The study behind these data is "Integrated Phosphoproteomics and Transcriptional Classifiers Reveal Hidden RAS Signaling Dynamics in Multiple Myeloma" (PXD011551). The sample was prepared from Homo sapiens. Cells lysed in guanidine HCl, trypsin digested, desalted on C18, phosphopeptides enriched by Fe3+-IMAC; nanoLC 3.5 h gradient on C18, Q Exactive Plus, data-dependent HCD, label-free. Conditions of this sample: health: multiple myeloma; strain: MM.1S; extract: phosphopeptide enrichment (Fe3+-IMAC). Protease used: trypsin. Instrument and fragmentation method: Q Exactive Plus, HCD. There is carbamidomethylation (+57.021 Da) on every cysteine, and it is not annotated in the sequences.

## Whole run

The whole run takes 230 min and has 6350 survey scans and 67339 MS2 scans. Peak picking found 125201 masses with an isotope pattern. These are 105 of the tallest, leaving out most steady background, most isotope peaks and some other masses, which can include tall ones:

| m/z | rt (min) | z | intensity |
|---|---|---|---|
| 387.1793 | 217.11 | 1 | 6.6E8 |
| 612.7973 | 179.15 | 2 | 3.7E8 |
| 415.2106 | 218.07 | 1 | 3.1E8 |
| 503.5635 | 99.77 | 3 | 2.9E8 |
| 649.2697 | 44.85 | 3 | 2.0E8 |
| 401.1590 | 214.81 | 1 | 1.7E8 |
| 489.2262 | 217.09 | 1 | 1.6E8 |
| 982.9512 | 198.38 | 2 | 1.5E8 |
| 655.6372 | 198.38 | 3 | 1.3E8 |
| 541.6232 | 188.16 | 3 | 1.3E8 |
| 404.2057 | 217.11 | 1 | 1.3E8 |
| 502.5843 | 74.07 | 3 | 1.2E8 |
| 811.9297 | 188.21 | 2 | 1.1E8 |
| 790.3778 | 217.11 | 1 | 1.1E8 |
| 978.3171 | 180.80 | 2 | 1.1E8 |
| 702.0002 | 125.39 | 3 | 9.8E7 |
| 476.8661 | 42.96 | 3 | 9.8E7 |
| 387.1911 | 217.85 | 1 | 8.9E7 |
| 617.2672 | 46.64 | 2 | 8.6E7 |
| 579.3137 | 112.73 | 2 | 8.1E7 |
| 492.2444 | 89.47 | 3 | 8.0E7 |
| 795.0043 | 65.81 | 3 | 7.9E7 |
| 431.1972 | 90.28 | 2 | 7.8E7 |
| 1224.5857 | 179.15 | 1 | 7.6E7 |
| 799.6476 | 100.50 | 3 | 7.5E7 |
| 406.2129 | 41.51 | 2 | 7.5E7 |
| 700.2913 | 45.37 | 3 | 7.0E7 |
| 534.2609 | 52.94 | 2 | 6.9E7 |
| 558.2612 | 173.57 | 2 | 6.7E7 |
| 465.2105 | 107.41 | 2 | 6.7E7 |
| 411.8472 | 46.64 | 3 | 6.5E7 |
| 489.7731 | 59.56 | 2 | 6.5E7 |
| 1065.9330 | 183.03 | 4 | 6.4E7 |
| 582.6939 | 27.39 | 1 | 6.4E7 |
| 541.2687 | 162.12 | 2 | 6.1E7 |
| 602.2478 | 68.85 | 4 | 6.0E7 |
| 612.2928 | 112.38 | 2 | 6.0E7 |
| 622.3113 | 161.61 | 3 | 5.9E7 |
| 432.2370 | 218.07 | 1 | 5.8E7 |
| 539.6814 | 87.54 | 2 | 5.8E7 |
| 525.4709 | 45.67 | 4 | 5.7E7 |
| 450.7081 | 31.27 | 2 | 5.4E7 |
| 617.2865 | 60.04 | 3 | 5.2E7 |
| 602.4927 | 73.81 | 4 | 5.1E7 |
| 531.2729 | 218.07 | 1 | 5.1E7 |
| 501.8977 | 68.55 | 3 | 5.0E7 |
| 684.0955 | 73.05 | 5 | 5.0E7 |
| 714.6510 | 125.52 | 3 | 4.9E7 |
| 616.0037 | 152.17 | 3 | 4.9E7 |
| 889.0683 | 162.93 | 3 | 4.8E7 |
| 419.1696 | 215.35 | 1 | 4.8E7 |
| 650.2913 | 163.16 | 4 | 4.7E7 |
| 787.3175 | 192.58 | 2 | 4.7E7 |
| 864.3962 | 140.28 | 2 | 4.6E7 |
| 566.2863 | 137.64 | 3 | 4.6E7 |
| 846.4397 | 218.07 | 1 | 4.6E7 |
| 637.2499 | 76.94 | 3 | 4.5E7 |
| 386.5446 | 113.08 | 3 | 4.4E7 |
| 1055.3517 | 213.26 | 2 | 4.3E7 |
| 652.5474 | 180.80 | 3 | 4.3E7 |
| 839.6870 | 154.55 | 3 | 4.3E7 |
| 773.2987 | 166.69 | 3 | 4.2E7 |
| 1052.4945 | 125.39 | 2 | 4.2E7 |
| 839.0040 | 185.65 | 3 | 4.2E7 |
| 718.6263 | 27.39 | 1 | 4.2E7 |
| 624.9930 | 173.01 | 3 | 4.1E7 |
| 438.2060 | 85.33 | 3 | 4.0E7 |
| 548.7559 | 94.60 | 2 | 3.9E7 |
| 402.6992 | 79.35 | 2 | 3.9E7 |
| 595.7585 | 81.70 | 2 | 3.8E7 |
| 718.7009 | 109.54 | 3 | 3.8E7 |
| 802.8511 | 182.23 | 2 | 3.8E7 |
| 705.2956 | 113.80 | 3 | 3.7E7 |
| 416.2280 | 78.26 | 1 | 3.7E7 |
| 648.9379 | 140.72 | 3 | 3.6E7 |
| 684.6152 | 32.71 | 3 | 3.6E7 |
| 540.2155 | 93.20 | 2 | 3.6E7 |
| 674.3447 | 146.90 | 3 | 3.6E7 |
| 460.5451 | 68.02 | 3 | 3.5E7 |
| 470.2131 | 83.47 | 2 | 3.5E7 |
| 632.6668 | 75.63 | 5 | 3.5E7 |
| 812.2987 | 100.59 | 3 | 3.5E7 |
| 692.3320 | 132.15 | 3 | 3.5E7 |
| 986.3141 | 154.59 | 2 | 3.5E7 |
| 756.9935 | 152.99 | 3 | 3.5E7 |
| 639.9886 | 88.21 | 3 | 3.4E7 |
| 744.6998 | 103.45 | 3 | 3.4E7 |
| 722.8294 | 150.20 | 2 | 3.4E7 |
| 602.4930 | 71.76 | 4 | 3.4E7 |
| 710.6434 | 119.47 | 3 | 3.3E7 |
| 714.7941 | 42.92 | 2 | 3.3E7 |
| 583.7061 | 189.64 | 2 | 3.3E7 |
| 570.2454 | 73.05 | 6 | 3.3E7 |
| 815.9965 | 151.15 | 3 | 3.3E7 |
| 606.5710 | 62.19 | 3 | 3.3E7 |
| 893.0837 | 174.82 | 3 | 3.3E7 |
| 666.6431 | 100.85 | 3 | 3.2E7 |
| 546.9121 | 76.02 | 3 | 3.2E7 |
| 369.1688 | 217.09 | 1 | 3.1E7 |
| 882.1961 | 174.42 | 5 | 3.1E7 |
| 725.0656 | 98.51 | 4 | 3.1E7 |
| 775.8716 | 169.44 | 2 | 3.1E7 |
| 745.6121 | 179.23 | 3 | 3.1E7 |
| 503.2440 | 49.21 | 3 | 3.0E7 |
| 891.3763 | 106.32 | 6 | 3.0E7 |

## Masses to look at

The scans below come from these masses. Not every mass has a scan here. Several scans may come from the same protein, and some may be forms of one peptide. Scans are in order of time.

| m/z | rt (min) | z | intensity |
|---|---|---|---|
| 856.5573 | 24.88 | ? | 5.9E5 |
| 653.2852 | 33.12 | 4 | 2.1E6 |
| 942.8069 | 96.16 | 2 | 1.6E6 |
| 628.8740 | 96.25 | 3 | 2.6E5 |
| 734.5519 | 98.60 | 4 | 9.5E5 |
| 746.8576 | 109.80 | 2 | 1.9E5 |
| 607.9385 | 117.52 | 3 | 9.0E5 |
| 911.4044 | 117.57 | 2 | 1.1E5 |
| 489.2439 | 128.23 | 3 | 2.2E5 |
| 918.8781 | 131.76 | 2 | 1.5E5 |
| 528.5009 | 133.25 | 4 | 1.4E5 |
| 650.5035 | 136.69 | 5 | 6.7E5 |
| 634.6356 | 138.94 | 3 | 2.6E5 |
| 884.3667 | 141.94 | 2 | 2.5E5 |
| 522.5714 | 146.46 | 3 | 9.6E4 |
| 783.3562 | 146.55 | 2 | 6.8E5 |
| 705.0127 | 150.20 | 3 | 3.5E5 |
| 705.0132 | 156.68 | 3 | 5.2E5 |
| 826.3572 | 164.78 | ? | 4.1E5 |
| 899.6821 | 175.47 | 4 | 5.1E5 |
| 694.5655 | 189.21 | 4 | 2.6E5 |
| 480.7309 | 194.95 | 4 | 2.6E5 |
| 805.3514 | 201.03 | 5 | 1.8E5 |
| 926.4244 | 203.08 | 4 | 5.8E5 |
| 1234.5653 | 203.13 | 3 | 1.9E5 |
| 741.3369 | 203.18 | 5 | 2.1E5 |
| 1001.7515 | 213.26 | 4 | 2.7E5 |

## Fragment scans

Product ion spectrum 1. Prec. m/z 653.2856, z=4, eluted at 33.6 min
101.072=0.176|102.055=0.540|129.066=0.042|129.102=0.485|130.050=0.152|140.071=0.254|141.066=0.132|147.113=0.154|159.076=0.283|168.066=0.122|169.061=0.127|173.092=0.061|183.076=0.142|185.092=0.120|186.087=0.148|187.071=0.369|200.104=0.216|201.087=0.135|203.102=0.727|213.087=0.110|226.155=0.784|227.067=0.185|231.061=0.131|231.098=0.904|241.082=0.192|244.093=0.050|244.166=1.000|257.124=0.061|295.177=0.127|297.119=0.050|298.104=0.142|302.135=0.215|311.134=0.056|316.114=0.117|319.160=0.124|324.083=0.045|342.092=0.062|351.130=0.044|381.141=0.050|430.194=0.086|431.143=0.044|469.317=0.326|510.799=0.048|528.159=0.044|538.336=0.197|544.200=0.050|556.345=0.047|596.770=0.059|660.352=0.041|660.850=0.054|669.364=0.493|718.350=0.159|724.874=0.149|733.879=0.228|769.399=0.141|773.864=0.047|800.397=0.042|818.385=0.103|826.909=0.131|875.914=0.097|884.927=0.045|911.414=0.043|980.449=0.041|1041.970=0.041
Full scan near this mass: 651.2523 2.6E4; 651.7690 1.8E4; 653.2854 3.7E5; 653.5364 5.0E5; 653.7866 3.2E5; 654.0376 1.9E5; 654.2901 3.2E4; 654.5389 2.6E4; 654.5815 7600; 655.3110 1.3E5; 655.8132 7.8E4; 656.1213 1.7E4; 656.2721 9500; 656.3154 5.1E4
Possible sequences:
1) TEAQGEEDDAEGQDQDKKS(+79.97)PKPK (99%)
Protein: Isoform 2 of AP-3 complex subunit delta-1 (AP3D1, O14617-2) (or a close relative)
Labelled peaks: y1 147.11 | y2 244.17 | y4 469.32 | y12^2 718.35 | y14^2 818.39 | b2 231.10 | b3 302.14 | b4 430.19 | y1-18 129.10 | y2-18 226.16 | y5-98 538.34 | y12-98^2 669.36 | y13-98^2 733.88 | y13-18^2 773.86 | y14-98^2 769.40 | y15-98^2 826.91 | b2-18 213.09 | a2 203.10 | GE-28 internal 159.08 | GE-18 internal 169.06 | EA-28 internal 173.09 | EA-18 internal 183.08 | QG internal 186.09 | GE internal 187.07 | AQ internal 200.10 | EA internal 201.09 | DD internal 231.06 | QD internal 244.09 | AQG internal 257.12 | GEE-18 internal 298.10 | GEE internal 316.11 | GEED internal 431.14 | imm Q 101.07 | imm E 102.06

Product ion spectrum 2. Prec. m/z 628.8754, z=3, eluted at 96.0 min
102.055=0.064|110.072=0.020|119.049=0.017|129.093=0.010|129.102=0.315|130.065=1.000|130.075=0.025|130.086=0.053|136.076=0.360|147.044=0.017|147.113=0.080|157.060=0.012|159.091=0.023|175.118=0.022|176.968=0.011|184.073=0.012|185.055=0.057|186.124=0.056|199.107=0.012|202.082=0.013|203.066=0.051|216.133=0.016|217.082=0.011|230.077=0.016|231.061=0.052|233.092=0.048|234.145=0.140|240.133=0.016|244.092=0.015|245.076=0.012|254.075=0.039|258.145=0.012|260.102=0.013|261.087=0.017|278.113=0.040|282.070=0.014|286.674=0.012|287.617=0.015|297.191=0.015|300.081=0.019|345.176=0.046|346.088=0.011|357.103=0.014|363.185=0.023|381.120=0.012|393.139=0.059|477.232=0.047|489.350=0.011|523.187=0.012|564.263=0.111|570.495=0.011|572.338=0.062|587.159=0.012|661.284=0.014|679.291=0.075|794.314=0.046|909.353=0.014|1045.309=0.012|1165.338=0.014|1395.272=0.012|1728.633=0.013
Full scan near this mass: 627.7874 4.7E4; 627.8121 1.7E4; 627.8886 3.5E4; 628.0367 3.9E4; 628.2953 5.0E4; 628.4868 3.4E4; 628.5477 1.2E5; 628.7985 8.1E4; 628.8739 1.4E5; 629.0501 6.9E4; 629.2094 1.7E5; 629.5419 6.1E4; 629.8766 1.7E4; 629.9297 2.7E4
Possible sequences:
1) YNDWS(+79.97)DDDDDSNESK (99%)
Protein: Armadillo repeat-containing X-linked protein 3 (ARMCX3, Q9UH62)
Labelled peaks: y1 147.11 | y2 234.15 | y3 363.19 | y4 477.23 | y5 564.26 | y6 679.29 | y7 794.31 | y8 909.35 | b2 278.11 | b3 393.14 | y1-18 129.10 | y1-17 130.09 | y2-18 216.13 | y3-18 345.18 | y6-18 661.28 | b2-18 260.10 | b2-17 261.09 | DDD internal 346.09 | imm E 102.06 | imm Y 136.08 | imm W 159.09

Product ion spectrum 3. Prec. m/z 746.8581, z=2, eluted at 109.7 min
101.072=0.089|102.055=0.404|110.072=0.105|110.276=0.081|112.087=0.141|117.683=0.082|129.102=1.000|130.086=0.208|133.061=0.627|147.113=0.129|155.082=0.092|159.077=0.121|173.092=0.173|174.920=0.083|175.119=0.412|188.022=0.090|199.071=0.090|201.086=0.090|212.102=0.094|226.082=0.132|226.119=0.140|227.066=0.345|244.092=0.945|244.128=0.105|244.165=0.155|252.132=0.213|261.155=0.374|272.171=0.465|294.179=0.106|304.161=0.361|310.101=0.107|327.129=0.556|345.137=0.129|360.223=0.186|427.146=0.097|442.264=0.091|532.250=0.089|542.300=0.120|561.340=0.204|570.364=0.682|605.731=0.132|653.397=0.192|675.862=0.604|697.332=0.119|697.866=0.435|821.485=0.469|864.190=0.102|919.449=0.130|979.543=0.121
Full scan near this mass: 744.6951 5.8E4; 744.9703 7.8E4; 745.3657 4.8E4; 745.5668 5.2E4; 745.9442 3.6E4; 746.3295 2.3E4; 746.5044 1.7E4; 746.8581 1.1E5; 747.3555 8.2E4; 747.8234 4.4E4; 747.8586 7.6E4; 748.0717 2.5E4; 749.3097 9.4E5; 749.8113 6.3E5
Possible sequences:
1) DQTASAPAT(+79.97)PLVNK (98%)
Protein: Cordon-bleu protein-like 1 (COBLL1, Q53SF7)
Labelled peaks: y1 147.11 | y2 261.16 | y3 360.22 | y5 570.36 | y8 919.45 | b2 244.09 | b3 345.14 | y1-18 129.10 | y1-17 130.09 | y2-17 244.13 | y6-98 653.40 | y8-98 821.49 | y10-98 979.54 | b2-18 226.08 | b2-17 227.07 | b3-18 327.13 | precursor-98^2 697.87 | TA-18 internal 155.08 | AS internal 159.08 | TA internal 173.09 | imm Q 101.07

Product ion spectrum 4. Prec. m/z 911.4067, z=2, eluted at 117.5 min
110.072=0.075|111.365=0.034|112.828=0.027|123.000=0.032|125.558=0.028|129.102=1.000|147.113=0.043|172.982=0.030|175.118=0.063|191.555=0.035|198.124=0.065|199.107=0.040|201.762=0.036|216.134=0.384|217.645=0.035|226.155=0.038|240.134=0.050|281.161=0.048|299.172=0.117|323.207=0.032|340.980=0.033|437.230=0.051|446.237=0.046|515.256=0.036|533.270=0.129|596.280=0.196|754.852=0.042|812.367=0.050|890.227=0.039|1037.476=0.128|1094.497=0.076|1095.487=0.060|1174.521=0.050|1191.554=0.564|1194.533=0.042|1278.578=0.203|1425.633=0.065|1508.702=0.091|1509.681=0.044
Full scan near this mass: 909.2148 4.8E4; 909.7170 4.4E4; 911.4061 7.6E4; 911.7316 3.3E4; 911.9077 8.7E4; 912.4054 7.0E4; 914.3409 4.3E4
Possible sequences:
1) SKT(+79.97)FSPGPQSQYVCR (90%)
Protein: Protein KIBRA (WWC1, Q8IX03)
Labelled peaks: y1 175.12 | y6 812.37 | y8 1037.48 | y9 1094.50 | y10 1191.55 | y10^2 596.28 | y11 1278.58 | y12 1425.63 | b2 216.13 | y10-17 1174.52 | y13-98 1508.70 | y13-98^2 754.85 | b2-18 198.12 | b2-17 199.11 | b3-98 299.17 | b4-98 446.24 | b5-98 533.27

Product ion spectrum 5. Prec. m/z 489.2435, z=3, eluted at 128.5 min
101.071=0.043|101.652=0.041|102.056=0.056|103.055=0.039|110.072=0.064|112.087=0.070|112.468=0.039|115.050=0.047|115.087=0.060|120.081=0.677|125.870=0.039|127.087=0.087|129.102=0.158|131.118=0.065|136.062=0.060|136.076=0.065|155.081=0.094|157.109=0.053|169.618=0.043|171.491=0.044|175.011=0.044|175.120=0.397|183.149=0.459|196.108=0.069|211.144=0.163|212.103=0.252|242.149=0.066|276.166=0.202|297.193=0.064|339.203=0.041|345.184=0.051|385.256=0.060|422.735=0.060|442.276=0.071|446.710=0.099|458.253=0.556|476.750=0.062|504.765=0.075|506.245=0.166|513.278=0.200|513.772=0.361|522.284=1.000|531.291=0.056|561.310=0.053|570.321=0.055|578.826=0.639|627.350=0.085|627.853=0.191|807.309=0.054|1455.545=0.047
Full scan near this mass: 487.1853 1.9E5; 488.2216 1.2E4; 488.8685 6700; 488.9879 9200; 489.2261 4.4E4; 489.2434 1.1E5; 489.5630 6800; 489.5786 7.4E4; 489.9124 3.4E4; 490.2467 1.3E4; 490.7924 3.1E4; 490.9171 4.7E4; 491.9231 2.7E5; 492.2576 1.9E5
Possible sequences: not identified

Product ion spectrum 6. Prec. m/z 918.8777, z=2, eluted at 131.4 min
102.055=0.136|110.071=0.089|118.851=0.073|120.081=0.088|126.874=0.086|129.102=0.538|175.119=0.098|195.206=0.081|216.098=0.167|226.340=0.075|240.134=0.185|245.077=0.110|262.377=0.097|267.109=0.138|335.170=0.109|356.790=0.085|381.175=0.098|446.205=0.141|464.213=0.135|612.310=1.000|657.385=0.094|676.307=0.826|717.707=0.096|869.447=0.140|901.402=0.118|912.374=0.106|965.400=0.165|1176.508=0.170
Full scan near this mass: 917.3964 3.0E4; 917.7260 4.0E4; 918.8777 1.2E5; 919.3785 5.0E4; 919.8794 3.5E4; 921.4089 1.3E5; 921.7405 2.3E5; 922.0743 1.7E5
Possible sequences:
1) QSSLT(+79.97)FQSSDPEQM(+15.99)R (65%)
2) QSS(+79.97)LTFQSSDPEQM(+15.99)R (20%)
The fragments leave the site open.
Protein: Cordon-bleu protein-like 1 (COBLL1, Q53SF7)
Labelled peaks under the best match: y1 175.12 | y5 676.31 | y8 965.40 | b2 216.10 | y5-64 612.31 | y8-64 901.40 | imm E 102.06 | imm F 120.08

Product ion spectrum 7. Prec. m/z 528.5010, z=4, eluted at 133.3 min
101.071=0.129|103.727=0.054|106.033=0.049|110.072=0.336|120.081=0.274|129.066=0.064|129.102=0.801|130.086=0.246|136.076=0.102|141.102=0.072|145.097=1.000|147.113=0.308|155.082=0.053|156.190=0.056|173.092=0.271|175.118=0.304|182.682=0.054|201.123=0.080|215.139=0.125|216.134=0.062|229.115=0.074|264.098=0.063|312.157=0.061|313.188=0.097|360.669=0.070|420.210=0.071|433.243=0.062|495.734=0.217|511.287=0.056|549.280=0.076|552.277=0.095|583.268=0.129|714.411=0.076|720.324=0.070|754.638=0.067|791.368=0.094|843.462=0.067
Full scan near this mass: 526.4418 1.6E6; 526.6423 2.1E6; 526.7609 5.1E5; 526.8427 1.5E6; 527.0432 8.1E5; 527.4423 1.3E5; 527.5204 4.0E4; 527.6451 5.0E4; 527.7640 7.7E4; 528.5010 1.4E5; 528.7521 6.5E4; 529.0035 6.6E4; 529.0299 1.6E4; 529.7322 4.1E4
Possible sequences:
1) TANPS(+79.97)KTIDLGAAAHYTGDK (60%)
2) TANPSKT(+79.97)IDLGAAAHYTGDK (25%)
The fragments leave the site open.
Protein: Clathrin interactor 1 (CLINT1, Q14677)
Labelled peaks under the best match: y1 147.11 | y4 420.21 | y5 583.27 | y6 720.32 | y6^2 360.67 | y7 791.37 | y10^2 495.73 | y11^2 552.28 | b2 173.09 | y1-18 129.10 | y1-17 130.09 | b2-18 155.08 | a2 145.10 | GA-28 internal 101.07 | GA internal 129.07 | TI internal 215.14 | LGAA internal 313.19 | imm H 110.07 | imm Y 136.08

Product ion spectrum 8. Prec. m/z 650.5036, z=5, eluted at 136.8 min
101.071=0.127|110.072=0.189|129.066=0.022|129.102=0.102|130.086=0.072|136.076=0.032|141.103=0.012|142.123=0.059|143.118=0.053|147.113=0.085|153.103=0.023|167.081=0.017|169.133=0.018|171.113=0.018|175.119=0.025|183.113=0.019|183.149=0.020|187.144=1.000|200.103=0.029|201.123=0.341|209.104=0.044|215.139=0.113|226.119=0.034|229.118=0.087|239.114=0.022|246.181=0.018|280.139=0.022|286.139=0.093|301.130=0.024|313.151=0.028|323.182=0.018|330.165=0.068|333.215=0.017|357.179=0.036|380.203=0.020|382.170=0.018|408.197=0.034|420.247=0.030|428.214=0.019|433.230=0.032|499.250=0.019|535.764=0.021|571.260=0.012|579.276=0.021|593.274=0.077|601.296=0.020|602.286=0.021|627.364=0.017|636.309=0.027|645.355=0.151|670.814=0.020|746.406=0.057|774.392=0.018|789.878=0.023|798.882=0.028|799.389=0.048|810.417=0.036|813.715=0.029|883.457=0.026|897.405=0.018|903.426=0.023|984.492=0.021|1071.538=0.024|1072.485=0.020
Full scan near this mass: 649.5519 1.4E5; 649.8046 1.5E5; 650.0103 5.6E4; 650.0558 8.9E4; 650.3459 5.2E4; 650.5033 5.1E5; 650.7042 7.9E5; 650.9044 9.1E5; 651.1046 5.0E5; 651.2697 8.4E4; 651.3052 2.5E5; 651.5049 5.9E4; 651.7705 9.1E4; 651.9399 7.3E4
Possible sequences:
1) TIDLGAAAHYTGDKAS(+79.97)PDQNASTHTPQSSVK (70%)
2) TIDLGAAAHYT(+79.97)GDKASPDQNASTHTPQSSVK (10%)
3) TIDLGAAAHY(+79.97)TGDKASPDQNASTHTPQSSVK (10%)
The fragments leave the site open.
Protein: Clathrin interactor 1 (CLINT1, Q14677)
Labelled peaks under the best match: y1 147.11 | y2 246.18 | y3 333.22 | y4 420.25 | y6 645.36 | y6^2 323.18 | y7 746.41 | y8 883.46 | y10 1071.54 | y15^2 798.88 | b2 215.14 | b3 330.17 | y1-18 129.10 | y1-17 130.09 | y8-18^2 433.23 | y15-18^2 789.88 | a2 187.14 | GA internal 129.07 | LG-28 internal 143.12 | LG internal 171.11 | GAA internal 200.10 | ID-28 internal 201.12 | AH internal 209.10 | PQ internal 226.12 | ID internal 229.12 | TH internal 239.11 | AAH internal 280.14 | DLG internal 286.14 | HY internal 301.13 | PQS internal 313.15 | DLGA internal 357.18 | PQSSV internal 499.25 | imm Q 101.07 | imm H 110.07 | imm Y 136.08 | y15^2 isotope 799.39

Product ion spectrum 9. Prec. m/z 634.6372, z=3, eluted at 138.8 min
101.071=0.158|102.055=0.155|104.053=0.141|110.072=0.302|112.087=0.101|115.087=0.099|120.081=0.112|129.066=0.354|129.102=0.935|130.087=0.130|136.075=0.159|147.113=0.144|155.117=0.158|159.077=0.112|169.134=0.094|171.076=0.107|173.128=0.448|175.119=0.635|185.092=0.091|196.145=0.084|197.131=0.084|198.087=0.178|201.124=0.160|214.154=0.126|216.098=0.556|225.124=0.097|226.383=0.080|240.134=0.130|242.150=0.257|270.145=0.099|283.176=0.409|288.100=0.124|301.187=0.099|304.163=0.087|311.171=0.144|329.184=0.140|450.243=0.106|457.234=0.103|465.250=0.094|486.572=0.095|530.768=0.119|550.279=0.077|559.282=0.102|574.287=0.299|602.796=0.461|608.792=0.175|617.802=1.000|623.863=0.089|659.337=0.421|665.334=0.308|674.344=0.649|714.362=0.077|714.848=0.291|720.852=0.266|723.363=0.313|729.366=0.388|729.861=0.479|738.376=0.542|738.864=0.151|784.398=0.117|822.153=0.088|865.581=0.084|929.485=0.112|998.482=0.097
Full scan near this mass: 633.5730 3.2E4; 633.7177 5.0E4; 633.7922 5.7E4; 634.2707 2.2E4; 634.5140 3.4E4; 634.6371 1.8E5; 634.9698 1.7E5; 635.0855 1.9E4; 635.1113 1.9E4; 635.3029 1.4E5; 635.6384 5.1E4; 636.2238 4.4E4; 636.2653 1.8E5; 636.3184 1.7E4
Possible sequences:
1) AGSLQLSSMS(+79.97)AGNSSLRR (35%)
2) AGSLQLSSMSAGNSS(+79.97)LRR (30%)
3) AGSLQLSSMSAGNS(+79.97)SLRR (30%)
The fragments leave the site open.
Protein: Cordon-bleu protein-like 1 (COBLL1, Q53SF7)
Labelled peaks under the best match: y1 175.12 | b2 129.07 | b3 216.10 | b4 329.18 | y9-98 929.49 | y9-98^2 465.25 | y10-98^2 530.77 | y11-98^2 574.29 | y12-98^2 617.80 | y13-98^2 674.34 | y14-98^2 738.38 | b3-18 198.09 | b4-18 311.17 | a2 101.07 | a4 301.19 | imm M 104.05 | imm R-17 112.09

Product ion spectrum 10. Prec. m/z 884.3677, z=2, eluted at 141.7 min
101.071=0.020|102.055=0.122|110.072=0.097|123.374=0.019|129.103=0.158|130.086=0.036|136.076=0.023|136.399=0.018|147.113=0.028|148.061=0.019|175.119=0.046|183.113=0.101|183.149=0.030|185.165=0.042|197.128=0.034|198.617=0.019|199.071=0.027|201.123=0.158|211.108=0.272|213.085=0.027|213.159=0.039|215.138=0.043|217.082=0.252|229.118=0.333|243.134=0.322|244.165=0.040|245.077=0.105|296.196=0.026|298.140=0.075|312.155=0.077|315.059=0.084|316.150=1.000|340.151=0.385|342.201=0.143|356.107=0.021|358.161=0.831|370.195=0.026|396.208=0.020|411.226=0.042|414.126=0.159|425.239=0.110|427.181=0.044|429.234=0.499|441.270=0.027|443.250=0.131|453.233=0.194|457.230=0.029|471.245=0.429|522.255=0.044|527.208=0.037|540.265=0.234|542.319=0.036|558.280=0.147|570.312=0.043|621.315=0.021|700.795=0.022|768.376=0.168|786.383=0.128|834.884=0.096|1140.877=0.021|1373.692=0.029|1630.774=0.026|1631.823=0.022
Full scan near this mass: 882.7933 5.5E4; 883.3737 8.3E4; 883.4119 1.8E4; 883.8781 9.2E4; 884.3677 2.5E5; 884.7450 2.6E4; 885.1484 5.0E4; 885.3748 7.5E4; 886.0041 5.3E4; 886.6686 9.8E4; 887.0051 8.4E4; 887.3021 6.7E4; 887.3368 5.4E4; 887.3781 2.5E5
Possible sequences: not identified

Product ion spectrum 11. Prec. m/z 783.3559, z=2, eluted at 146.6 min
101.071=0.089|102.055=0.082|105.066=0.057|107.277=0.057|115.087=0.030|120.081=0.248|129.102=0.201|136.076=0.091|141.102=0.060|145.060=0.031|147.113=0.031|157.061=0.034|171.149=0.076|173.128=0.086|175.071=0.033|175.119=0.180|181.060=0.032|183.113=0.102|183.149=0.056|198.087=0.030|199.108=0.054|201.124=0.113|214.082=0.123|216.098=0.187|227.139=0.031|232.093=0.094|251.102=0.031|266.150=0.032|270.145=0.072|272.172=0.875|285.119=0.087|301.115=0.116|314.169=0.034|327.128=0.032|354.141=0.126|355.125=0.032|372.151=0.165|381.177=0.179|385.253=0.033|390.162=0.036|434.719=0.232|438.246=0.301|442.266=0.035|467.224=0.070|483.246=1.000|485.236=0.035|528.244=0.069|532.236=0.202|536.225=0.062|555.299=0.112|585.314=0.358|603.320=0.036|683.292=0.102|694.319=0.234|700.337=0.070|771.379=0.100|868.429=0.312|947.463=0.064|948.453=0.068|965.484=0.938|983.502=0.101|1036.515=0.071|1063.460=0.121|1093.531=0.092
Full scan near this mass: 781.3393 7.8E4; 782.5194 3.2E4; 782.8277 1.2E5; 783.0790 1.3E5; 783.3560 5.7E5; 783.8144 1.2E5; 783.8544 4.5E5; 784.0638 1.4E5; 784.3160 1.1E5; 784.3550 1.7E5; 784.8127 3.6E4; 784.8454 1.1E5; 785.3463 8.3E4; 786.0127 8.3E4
Possible sequences:
1) LSSSGAPPADFPS(+79.97)PR (99%)
Protein: DNA helicase B (HELB, Q8NG08)
Labelled peaks: y1 175.12 | y2 272.17 | y4 536.23 | y5 683.29 | y9 1063.46 | y9^2 532.24 | b2 201.12 | y4-98 438.25 | y5-98 585.31 | y6-98 700.34 | y7-98 771.38 | y8-98 868.43 | y8-98^2 434.72 | y9-98 965.48 | y9-98^2 483.25 | y10-98 1036.52 | b2-18 183.11 | b3-18 270.15 | b6-18 485.24 | a2 173.13 | SG internal 145.06 | SS-18 internal 157.06 | SS internal 175.07 | SGA-18 internal 198.09 | SSG-18 internal 214.08 | SGA internal 216.10 | SSG internal 232.09 | APP internal 266.15 | PPAD internal 381.18 | PPADF internal 528.24 | imm F 120.08

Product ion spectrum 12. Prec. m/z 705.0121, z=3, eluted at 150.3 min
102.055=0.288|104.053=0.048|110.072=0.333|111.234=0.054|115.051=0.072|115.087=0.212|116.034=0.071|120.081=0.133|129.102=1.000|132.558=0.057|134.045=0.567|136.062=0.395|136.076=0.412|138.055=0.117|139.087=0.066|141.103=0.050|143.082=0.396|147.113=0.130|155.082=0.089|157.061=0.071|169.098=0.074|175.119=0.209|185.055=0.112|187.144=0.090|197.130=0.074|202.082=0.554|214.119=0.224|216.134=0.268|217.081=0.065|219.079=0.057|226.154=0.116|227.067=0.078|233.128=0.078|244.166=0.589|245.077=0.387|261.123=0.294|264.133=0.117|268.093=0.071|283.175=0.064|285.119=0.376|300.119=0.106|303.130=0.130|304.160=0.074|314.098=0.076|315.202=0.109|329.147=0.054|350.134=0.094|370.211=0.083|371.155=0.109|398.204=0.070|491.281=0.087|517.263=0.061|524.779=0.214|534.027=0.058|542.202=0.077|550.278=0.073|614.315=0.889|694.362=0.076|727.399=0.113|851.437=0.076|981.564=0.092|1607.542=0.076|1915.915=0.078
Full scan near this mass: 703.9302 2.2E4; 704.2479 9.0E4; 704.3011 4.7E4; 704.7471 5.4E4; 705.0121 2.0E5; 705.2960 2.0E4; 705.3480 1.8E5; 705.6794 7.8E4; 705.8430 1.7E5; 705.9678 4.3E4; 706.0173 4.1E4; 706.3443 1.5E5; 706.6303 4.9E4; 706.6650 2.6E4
Possible sequences:
1) SNTISKPYIS(+79.97)NTLPSDAPK (55%)
2) SNTISKPY(+79.97)ISNTLPSDAPK (10%)
3) SNTIS(+79.97)KPYISNTLPSDAPK (10%)
4) SNTISKPYISNT(+79.97)LPSDAPK (10%)
The fragments leave the site open.
Protein: Cordon-bleu protein-like 1 (COBLL1, Q53SF7)
Labelled peaks under the best match: y1 147.11 | y2 244.17 | y3 315.20 | y5 517.26 | y6 614.32 | y7 727.40 | b2 202.08 | b3 303.13 | y1-18 129.10 | y2-18 226.15 | b2-17 185.06 | b3-18 285.12 | b4-18 398.20 | PSD internal 300.12 | PSDA internal 371.16 | imm Y 136.08

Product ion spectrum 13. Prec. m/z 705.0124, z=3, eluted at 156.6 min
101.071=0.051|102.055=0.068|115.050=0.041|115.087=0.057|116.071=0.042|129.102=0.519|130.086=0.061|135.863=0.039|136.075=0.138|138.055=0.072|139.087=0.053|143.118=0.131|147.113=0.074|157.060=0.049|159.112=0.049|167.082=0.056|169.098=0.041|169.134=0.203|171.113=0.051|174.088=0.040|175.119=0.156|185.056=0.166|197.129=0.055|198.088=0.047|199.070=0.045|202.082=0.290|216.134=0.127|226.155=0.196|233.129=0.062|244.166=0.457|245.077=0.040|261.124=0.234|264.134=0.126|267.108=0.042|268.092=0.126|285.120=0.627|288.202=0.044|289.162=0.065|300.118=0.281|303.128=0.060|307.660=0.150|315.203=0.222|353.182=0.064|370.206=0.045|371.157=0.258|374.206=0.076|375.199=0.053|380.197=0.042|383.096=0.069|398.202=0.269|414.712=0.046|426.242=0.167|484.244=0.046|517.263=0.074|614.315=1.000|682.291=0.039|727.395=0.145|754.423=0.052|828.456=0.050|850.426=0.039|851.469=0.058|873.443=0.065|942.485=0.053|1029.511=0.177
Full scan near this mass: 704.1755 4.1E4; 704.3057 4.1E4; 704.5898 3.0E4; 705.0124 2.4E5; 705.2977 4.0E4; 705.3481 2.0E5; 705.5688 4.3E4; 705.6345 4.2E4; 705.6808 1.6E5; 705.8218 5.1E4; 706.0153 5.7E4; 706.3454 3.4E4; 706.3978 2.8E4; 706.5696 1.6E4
Possible sequences:
1) SNT(+79.97)ISKPYISNTLPSDAPK (55%)
2) SNTIS(+79.97)KPYISNTLPSDAPK (35%)
The fragments leave the site open.
Protein: Cordon-bleu protein-like 1 (COBLL1, Q53SF7)
Labelled peaks under the best match: y1 147.11 | y2 244.17 | y3 315.20 | y5 517.26 | y6 614.32 | y6^2 307.66 | y7 727.40 | y8 828.46 | y9 942.49 | y10 1029.51 | b2 202.08 | b3 383.10 | y1-18 129.10 | y1-17 130.09 | y2-18 226.16 | b2-17 185.06 | b3-98 285.12 | b4-98 398.20 | b8-98 873.44 | a2 174.09 | AP internal 169.10 | SK internal 216.13 | PY-28 internal 233.13 | PY internal 261.12 | PSD internal 300.12 | SNT internal 303.13 | PSDA internal 371.16 | PYI internal 374.21 | imm Y 136.08

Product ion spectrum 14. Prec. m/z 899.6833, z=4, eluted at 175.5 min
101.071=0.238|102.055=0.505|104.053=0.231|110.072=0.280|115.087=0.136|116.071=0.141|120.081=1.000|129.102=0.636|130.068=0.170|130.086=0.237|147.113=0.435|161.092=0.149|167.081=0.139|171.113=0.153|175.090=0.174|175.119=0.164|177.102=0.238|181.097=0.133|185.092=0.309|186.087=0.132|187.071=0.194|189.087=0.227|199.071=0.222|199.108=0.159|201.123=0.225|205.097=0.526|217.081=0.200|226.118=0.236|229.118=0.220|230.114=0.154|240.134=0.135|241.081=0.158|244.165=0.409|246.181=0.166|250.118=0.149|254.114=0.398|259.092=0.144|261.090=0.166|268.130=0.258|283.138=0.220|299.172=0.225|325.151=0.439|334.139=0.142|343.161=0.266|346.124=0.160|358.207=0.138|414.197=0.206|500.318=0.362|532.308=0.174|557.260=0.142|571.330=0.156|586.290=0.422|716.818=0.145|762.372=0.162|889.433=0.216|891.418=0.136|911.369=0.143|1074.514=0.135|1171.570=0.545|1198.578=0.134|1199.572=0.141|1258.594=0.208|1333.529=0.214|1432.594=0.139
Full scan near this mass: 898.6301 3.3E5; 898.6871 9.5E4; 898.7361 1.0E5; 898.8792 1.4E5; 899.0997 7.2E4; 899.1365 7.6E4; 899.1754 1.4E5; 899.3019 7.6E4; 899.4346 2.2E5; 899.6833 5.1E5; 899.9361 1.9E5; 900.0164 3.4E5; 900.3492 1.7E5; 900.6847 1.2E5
Possible sequences:
1) STPSTSTT(+79.97)PTATQPTSLGQLAVQSPGQSNQTTNPK at M+2 (20%)
2) STPSTS(+79.97)TTPTATQPTSLGQLAVQSPGQSNQTTNPK at M+2 (10%)
3) STPS(+79.97)TSTTPTATQPTSLGQLAVQSPGQSNQTTNPK at M+2 (5%)
The fragments leave the site open.
Protein: Pogo transposable element with ZNF domain (POGZ, Q7Z3K3), if the peptide is right
Labelled peaks under the best match: y1 147.11 | y2 244.17 | y3 358.21 | y8 889.43 | y10 1074.51 | y11 1171.57 | y11^2 586.29 | y12 1258.59 | b2 189.09 | y1-18 129.10 | y1-17 130.09 | b3-18 268.13 | a2 161.09 | precursor^3 1198.58 | PGQ internal 283.14 | LGQ internal 299.17 | QPTS internal 414.20 | imm Q 101.07

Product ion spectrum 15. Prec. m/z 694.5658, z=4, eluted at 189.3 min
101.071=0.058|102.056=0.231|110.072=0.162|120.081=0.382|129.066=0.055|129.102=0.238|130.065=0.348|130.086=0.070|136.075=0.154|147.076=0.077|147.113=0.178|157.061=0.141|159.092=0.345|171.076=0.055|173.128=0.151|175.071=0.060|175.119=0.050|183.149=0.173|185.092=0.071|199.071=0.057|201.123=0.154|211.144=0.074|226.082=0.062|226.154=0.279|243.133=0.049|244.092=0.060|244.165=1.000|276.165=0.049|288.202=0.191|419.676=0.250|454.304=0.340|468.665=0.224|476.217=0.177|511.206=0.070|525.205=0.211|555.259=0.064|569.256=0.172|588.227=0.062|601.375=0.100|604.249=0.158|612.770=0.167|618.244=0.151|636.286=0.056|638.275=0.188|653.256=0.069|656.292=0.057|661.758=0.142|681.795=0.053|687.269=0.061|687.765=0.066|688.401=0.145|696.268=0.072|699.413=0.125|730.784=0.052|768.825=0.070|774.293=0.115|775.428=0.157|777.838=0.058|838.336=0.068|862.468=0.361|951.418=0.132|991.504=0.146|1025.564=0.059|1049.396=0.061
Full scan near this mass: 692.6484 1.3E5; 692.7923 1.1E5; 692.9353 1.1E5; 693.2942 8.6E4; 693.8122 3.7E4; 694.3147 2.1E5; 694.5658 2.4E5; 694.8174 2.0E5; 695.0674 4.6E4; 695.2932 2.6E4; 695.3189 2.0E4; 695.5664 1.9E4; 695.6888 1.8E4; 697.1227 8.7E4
Possible sequences:
1) TDRGS(+79.97)HSDLWSSSSSLESSSFPLPK at M+1 (45%)
2) T(+79.97)DRGSHSDLWSSSSSLESSSFPLPK at M+1 (25%)
3) TDRGSHS(+79.97)DLWSSSSSLESSSFPLPK at M+1 (25%)
The fragments leave the site open.
Protein: Protein KIBRA (WWC1, Q8IX03)
Labelled peaks under the best match: y1 147.11 | y2 244.17 | y4 454.30 | y5 601.38 | y6 688.40 | y7 775.43 | y8 862.47 | y9 991.50 | b8^2 468.67 | b9 1049.40 | b9^2 525.21 | b10^2 618.24 | b11^2 661.76 | y1-18 129.10 | y1-17 130.09 | y2-18 226.15 | b2-18 199.07 | b6-98 636.29 | b8-98 838.34 | b8-98^2 419.68 | b9-98 951.42 | b9-98^2 476.22 | b10-98^2 569.26 | b11-98^2 612.77 | b11-17^2 653.26 | b12-98^2 656.29 | b12-18^2 696.27 | SS-28 internal 147.08 | SS-18 internal 157.06 | SL-28 internal 173.13 | SS internal 175.07 | PL-28 internal 183.15 | SL internal 201.12 | PL internal 211.14 | LE internal 243.13 | imm E 102.06 | imm H 110.07 | imm F 120.08 | imm W 159.09

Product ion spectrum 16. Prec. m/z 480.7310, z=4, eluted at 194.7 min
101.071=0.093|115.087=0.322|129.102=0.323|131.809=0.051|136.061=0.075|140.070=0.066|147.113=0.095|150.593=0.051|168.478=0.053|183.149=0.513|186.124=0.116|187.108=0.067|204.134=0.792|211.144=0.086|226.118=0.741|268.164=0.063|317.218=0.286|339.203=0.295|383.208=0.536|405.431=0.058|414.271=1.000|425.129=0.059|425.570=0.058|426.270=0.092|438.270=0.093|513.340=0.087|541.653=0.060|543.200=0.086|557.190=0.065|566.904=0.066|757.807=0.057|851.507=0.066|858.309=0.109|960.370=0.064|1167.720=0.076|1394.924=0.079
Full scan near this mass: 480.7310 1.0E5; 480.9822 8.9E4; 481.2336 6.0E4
Possible sequences:
1) ATNES(+79.97)EDEIPQLVPIGK (50%)
2) AT(+79.97)NESEDEIPQLVPIGK (40%)
The fragments leave the site open.
Protein: Ribosomal L1 domain-containing protein 1 (RSL1D1, O76021)
Labelled peaks under the best match: y1 147.11 | y2 204.13 | y3 317.22 | y4 414.27 | y5 513.34 | y8^2 426.27 | y1-18 129.10 | y2-18 186.12 | y2-17 187.11 | b8-98 858.31 | PIG internal 268.16 | IPQ internal 339.20 | PQLV internal 438.27 | imm Q 101.07

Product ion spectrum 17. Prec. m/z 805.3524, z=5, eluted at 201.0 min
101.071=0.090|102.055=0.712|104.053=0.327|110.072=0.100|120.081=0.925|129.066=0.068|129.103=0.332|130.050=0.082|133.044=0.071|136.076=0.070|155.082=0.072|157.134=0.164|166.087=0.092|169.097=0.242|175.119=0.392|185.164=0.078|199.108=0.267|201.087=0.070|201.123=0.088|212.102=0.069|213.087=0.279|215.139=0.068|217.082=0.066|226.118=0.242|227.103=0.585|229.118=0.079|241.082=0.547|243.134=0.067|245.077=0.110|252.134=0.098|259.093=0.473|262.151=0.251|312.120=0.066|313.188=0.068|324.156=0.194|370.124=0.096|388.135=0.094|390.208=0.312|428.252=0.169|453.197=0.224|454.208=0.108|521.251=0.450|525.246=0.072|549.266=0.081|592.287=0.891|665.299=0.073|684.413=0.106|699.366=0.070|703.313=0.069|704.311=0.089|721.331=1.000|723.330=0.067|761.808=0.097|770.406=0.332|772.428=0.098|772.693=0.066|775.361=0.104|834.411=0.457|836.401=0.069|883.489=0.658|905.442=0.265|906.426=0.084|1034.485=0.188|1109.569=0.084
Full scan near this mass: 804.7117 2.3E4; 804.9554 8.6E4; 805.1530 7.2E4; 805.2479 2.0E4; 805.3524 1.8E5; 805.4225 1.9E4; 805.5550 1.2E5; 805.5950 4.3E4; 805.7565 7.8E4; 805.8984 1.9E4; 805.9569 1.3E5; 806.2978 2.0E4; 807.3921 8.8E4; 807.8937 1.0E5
Possible sequences:
1) APSKVTDALPEPEPPGAMAAS(+79.97)EDEEEEEEALEAMQSR at M+2 (90%)
Protein: Charged multivesicular body protein 3 (CHMP3, Q9Y3E7)
Labelled peaks: y1 175.12 | y2 262.15 | y3 390.21 | y4 521.25 | y5 592.29 | y6 721.33 | y7 834.41 | y8 905.44 | y9 1034.49 | b2 169.10 | b7 699.37 | b8 770.41 | b9 883.49 | b11 1109.57 | y6-18 703.31 | y6-17 704.31 | GA internal 129.07 | PG internal 155.08 | PE-28 internal 199.11 | EA internal 201.09 | VT internal 201.12 | LE-28 internal 215.14 | TD internal 217.08 | PGA internal 226.12 | PE internal 227.10 | EE-18 internal 241.08 | LE internal 243.13 | ED internal 245.08 | PPG internal 252.13 | EE internal 259.09 | PSK internal 313.19 | PEP internal 324.16 | EEE-18 internal 370.12 | EEE internal 388.14 | PEPE internal 453.20 | PPGAMA internal 525.25 | PEPPGA internal 549.27 | imm Q 101.07 | imm E 102.06 | imm M 104.05

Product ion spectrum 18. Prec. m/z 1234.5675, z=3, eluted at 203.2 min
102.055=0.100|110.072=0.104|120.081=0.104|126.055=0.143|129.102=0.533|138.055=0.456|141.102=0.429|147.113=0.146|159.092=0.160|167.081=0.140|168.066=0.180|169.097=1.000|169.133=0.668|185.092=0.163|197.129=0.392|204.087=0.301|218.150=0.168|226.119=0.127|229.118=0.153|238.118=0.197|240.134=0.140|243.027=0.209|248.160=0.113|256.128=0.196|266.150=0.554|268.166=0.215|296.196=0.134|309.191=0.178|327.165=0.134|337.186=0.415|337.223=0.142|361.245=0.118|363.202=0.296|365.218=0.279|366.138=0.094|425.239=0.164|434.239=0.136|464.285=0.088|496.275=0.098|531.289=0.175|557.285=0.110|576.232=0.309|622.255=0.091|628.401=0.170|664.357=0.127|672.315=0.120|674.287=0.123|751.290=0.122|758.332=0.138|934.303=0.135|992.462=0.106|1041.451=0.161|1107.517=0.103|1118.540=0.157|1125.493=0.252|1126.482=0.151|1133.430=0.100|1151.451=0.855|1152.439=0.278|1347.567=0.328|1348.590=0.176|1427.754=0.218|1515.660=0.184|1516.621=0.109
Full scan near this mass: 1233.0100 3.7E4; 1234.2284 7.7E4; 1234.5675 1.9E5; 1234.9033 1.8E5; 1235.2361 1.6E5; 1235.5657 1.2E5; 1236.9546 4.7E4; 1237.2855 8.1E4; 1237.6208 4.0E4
Possible sequences:
1) KAEDLDFWLSTT(+79.97)PPPAPAPAPAPVPSTDECEDAK at M+1 (55%)
2) KAEDLDFWLS(+79.97)TTPPPAPAPAPAPVPSTDECEDAK at M+1 (20%)
3) KAEDLDFWLST(+79.97)TPPPAPAPAPAPVPSTDECEDAK at M+1 (10%)
The fragments leave the site open.
Protein: Isoform 2 of AP-3 complex subunit delta-1 (AP3D1, O14617-2)
Labelled peaks under the best match: y1 147.11 | y2 218.15 | y5 622.26 | y6 751.29 | y10 1151.45 | y10^2 576.23 | y12 1347.57 | y12^2 674.29 | y14 1515.66 | y14^2 758.33 | y22^2 1107.52 | y26^2 1348.59 | b5 557.29 | b6 672.32 | b9 1118.54 | y1-18 129.10 | y10-18 1133.43 | APA internal 240.13 | PPA internal 266.15 | APV internal 268.17 | PAPA internal 337.19 | PPPA internal 363.20 | PAPV internal 365.22 | PPAPA internal 434.24 | PPPAPA internal 531.29 | imm E 102.06 | imm F 120.08 | imm W 159.09

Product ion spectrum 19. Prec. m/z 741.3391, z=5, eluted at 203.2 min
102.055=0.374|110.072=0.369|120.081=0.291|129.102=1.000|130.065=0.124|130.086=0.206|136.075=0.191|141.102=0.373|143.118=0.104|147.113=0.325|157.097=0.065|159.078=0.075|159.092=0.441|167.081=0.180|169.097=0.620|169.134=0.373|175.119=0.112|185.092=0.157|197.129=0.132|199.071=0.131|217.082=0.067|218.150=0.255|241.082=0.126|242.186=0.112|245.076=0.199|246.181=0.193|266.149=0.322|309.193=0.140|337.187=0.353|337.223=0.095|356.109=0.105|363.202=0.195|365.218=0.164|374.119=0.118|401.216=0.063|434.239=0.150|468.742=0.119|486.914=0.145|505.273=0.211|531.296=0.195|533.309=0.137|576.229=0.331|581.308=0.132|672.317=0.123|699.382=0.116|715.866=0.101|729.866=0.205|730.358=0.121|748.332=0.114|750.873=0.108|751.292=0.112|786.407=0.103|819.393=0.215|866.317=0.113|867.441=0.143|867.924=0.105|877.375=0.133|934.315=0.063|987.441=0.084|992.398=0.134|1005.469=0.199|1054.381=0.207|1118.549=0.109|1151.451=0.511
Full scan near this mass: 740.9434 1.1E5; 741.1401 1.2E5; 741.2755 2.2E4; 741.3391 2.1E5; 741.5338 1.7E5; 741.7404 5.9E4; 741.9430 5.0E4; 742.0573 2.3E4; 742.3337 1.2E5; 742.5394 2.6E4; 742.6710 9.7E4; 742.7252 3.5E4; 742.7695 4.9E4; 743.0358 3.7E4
Possible sequences:
1) KAEDLDFWLSTT(+79.97)PPPAPAPAPAPVPSTDECEDAK at M+2 (50%)
2) KAEDLDFWLS(+79.97)TTPPPAPAPAPAPVPSTDECEDAK at M+2 (25%)
3) KAEDLDFWLST(+79.97)TPPPAPAPAPAPVPSTDECEDAK at M+2 (15%)
The fragments leave the site open.
Protein: Isoform 2 of AP-3 complex subunit delta-1 (AP3D1, O14617-2)
Labelled peaks under the best match: y1 147.11 | y2 218.15 | y6 751.29 | y7 866.32 | y10 1151.45 | y10^2 576.23 | b6 672.32 | b7 819.39 | b8 1005.47 | b9 1118.55 | y1-18 129.10 | y1-17 130.09 | PPA internal 266.15 | PAPA internal 337.19 | PPPA internal 363.20 | PAPV internal 365.22 | PPAPA internal 434.24 | PAPAPA internal 505.27 | PPPAPA internal 531.30 | PAPAPV internal 533.31 | imm E 102.06 | imm F 120.08 | imm W 159.09

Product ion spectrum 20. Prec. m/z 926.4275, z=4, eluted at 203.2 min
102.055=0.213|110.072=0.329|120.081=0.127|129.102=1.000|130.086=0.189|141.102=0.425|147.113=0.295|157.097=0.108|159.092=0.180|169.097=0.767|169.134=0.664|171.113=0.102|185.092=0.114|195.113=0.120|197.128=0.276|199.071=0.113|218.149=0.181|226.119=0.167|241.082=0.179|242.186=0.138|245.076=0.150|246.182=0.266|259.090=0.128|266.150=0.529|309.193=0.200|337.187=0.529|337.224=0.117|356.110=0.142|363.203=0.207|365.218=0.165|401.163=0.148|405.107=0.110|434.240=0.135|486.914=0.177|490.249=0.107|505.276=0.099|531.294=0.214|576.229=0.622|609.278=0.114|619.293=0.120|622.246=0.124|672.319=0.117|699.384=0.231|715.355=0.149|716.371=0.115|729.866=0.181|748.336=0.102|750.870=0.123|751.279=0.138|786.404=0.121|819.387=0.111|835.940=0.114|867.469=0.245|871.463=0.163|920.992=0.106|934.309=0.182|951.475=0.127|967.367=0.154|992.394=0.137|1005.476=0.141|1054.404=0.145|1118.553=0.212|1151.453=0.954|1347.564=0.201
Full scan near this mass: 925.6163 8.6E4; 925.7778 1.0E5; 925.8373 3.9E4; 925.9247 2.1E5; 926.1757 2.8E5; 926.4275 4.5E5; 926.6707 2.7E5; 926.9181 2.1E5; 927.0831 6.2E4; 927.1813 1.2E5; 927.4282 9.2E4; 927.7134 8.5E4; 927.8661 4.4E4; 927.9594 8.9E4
Possible sequences:
1) KAEDLDFWLSTT(+79.97)PPPAPAPAPAPVPSTDECEDAK at M+2 (55%)
2) KAEDLDFWLS(+79.97)TTPPPAPAPAPAPVPSTDECEDAK at M+2 (20%)
3) KAEDLDFWLST(+79.97)TPPPAPAPAPAPVPSTDECEDAK at M+2 (15%)
The fragments leave the site open.
Protein: Isoform 2 of AP-3 complex subunit delta-1 (AP3D1, O14617-2)
Labelled peaks under the best match: y1 147.11 | y2 218.15 | y5 622.25 | y8 967.37 | y9 1054.40 | y10 1151.45 | y10^2 576.23 | y12 1347.56 | b6 672.32 | b7 819.39 | b8 1005.48 | b9 1118.55 | y1-18 129.10 | y1-17 130.09 | PPA internal 266.15 | PAPA internal 337.19 | PPPA internal 363.20 | PAPV internal 365.22 | DEC internal 405.11 | PPAPA internal 434.24 | PAPAPA internal 505.28 | PPPAPA internal 531.29 | imm E 102.06 | imm F 120.08 | imm W 159.09

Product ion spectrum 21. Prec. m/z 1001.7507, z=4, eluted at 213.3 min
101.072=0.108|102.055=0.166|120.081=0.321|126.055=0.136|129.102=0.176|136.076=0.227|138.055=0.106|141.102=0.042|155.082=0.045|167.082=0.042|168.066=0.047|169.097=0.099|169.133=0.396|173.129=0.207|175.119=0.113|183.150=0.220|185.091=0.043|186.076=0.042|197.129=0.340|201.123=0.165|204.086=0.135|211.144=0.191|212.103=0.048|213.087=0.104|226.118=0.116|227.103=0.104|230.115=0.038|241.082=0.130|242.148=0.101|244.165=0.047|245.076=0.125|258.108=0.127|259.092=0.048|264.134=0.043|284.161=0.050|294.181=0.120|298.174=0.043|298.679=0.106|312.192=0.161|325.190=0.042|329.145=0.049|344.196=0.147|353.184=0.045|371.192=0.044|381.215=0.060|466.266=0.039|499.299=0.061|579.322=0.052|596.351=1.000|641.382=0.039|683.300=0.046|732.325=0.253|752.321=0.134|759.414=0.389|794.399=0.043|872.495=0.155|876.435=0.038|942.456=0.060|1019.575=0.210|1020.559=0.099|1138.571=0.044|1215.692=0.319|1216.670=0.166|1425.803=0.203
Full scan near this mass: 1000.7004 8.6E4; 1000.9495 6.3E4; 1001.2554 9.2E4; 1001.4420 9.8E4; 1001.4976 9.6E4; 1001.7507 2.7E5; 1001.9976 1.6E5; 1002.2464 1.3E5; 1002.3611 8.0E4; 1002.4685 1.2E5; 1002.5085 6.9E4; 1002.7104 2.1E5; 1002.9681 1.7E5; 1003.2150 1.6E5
Possible sequences:
1) TVPVSSNDT(+79.97)PPSALQEAAPLTSSMDPLPVFLYPPVQR at M+2 (45%)
2) TVPVS(+79.97)SNDTPPSALQEAAPLTSSMDPLPVFLYPPVQR at M+2 (15%)
3) TVPVSS(+79.97)NDTPPSALQEAAPLTSSMDPLPVFLYPPVQR at M+2 (10%)
4) TVPVSSNDTPPS(+79.97)ALQEAAPLTSSMDPLPVFLYPPVQR at M+2 (10%)
The fragments leave the site open.
Protein: Pogo transposable element with ZNF domain (POGZ, Q7Z3K3), if the peptide is right
Labelled peaks under the best match: y1 175.12 | y4 499.30 | y5 596.35 | y5^2 298.68 | y6 759.41 | y7 872.50 | y8 1019.58 | y10 1215.69 | b2 201.12 | b3 298.17 | y5-17 579.32 | b5-18 466.27 | a2 173.13 | AP-28 internal 141.10 | PS-18 internal 167.08 | AP internal 169.10 | VP-28 internal 169.13 | PL-28 internal 183.15 | PS internal 185.09 | VP internal 197.13 | PL internal 211.14 | DP internal 213.09 | QE-28 internal 230.12 | LQ internal 242.15 | QE internal 258.11 | PVS internal 284.16 | PPV internal 294.18 | PLT internal 312.19 | PVQ internal 325.19 | QEA internal 329.15 | PVF internal 344.20 | PPSA internal 353.18 | LQE internal 371.19 | imm Q 101.07 | imm E 102.06 | imm F 120.08 | imm Y 136.08

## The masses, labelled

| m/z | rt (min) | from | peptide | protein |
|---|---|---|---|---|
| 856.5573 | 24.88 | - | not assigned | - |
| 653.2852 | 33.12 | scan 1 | TEAQGEEDDAEGQDQDKKS(+79.97)PKPK | AP3D1 (or a close relative) |
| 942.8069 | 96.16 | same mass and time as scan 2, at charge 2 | YNDWS(+79.97)DDDDDSNESK | ARMCX3 |
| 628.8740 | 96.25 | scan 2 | YNDWS(+79.97)DDDDDSNESK | ARMCX3 |
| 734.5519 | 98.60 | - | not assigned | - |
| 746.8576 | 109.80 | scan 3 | DQTASAPAT(+79.97)PLVNK | COBLL1 |
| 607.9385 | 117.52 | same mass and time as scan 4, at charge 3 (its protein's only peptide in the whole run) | SKT(+79.97)FSPGPQSQYVCR | WWC1 (rests on one peptide) |
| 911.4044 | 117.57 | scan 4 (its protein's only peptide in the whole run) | SKT(+79.97)FSPGPQSQYVCR | WWC1 (rests on one peptide) |
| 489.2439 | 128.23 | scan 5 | not assigned | - |
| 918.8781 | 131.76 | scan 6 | QSSLT(+79.97)FQSSDPEQM(+15.99)R (site uncertain) | COBLL1 |
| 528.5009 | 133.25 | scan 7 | TANPS(+79.97)KTIDLGAAAHYTGDK (site uncertain) | CLINT1 |
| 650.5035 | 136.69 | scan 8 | TIDLGAAAHYTGDKAS(+79.97)PDQNASTHTPQSSVK (site uncertain) | CLINT1 |
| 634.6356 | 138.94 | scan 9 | AGSLQLSSMS(+79.97)AGNSSLRR (site uncertain) | COBLL1 |
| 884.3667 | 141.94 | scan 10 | not assigned | - |
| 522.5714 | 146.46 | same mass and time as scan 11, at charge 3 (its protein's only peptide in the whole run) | LSSSGAPPADFPS(+79.97)PR | HELB (rests on one peptide) |
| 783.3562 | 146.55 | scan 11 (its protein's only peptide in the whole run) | LSSSGAPPADFPS(+79.97)PR | HELB (rests on one peptide) |
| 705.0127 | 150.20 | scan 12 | SNTISKPYIS(+79.97)NTLPSDAPK (site uncertain) | COBLL1 |
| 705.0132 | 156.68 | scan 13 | SNT(+79.97)ISKPYISNTLPSDAPK (site uncertain) | COBLL1 |
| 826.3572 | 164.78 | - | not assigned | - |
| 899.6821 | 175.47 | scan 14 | STPSTSTT(+79.97)PTATQPTSLGQLAVQSPGQSNQTTNPK at M+2 (only a guess) | POGZ, if the peptide is right |
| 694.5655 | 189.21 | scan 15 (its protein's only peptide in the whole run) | TDRGS(+79.97)HSDLWSSSSSLESSSFPLPK at M+1 (site uncertain) | WWC1 (rests on one peptide) |
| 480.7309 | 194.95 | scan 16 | ATNES(+79.97)EDEIPQLVPIGK (site uncertain) | RSL1D1 |
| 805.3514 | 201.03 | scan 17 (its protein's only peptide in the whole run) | APSKVTDALPEPEPPGAMAAS(+79.97)EDEEEEEEALEAMQSR at M+2 | CHMP3 (rests on one peptide) |
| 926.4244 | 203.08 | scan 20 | KAEDLDFWLSTT(+79.97)PPPAPAPAPAPVPSTDECEDAK at M+2 (site uncertain) | AP3D1 |
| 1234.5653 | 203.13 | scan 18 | KAEDLDFWLSTT(+79.97)PPPAPAPAPAPVPSTDECEDAK at M+1 (site uncertain) | AP3D1 |
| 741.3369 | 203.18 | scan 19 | KAEDLDFWLSTT(+79.97)PPPAPAPAPAPVPSTDECEDAK at M+2 (site uncertain) | AP3D1 |
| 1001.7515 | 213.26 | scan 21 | TVPVSSNDT(+79.97)PPSALQEAAPLTSSMDPLPVFLYPPVQR at M+2 (only a guess) | POGZ, if the peptide is right |

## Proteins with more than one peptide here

- Scans 1, 18, 19 and 20: 2 peptides of Isoform 2 of AP-3 complex subunit delta-1 (AP3D1, O14617-2). These scans cover residues 776-832 of its 1112 residues. 1 of the peptides could also come from a close relative.
- Scans 3, 6, 9, 12 and 13: 4 peptides of Cordon-bleu protein-like 1 (COBLL1, Q53SF7). These scans cover residues 252-265, 273-291, 342-359 and 1068-1082 of its 1128 residues.
- Scans 4 and 15: 2 peptides of Protein KIBRA (WWC1, Q8IX03). These scans cover residues 251-275 and 927-941 of its 1113 residues.
- Scans 7 and 8: 2 peptides of Clathrin interactor 1 (CLINT1, Q14677). These scans cover residues 278-314 of its 625 residues.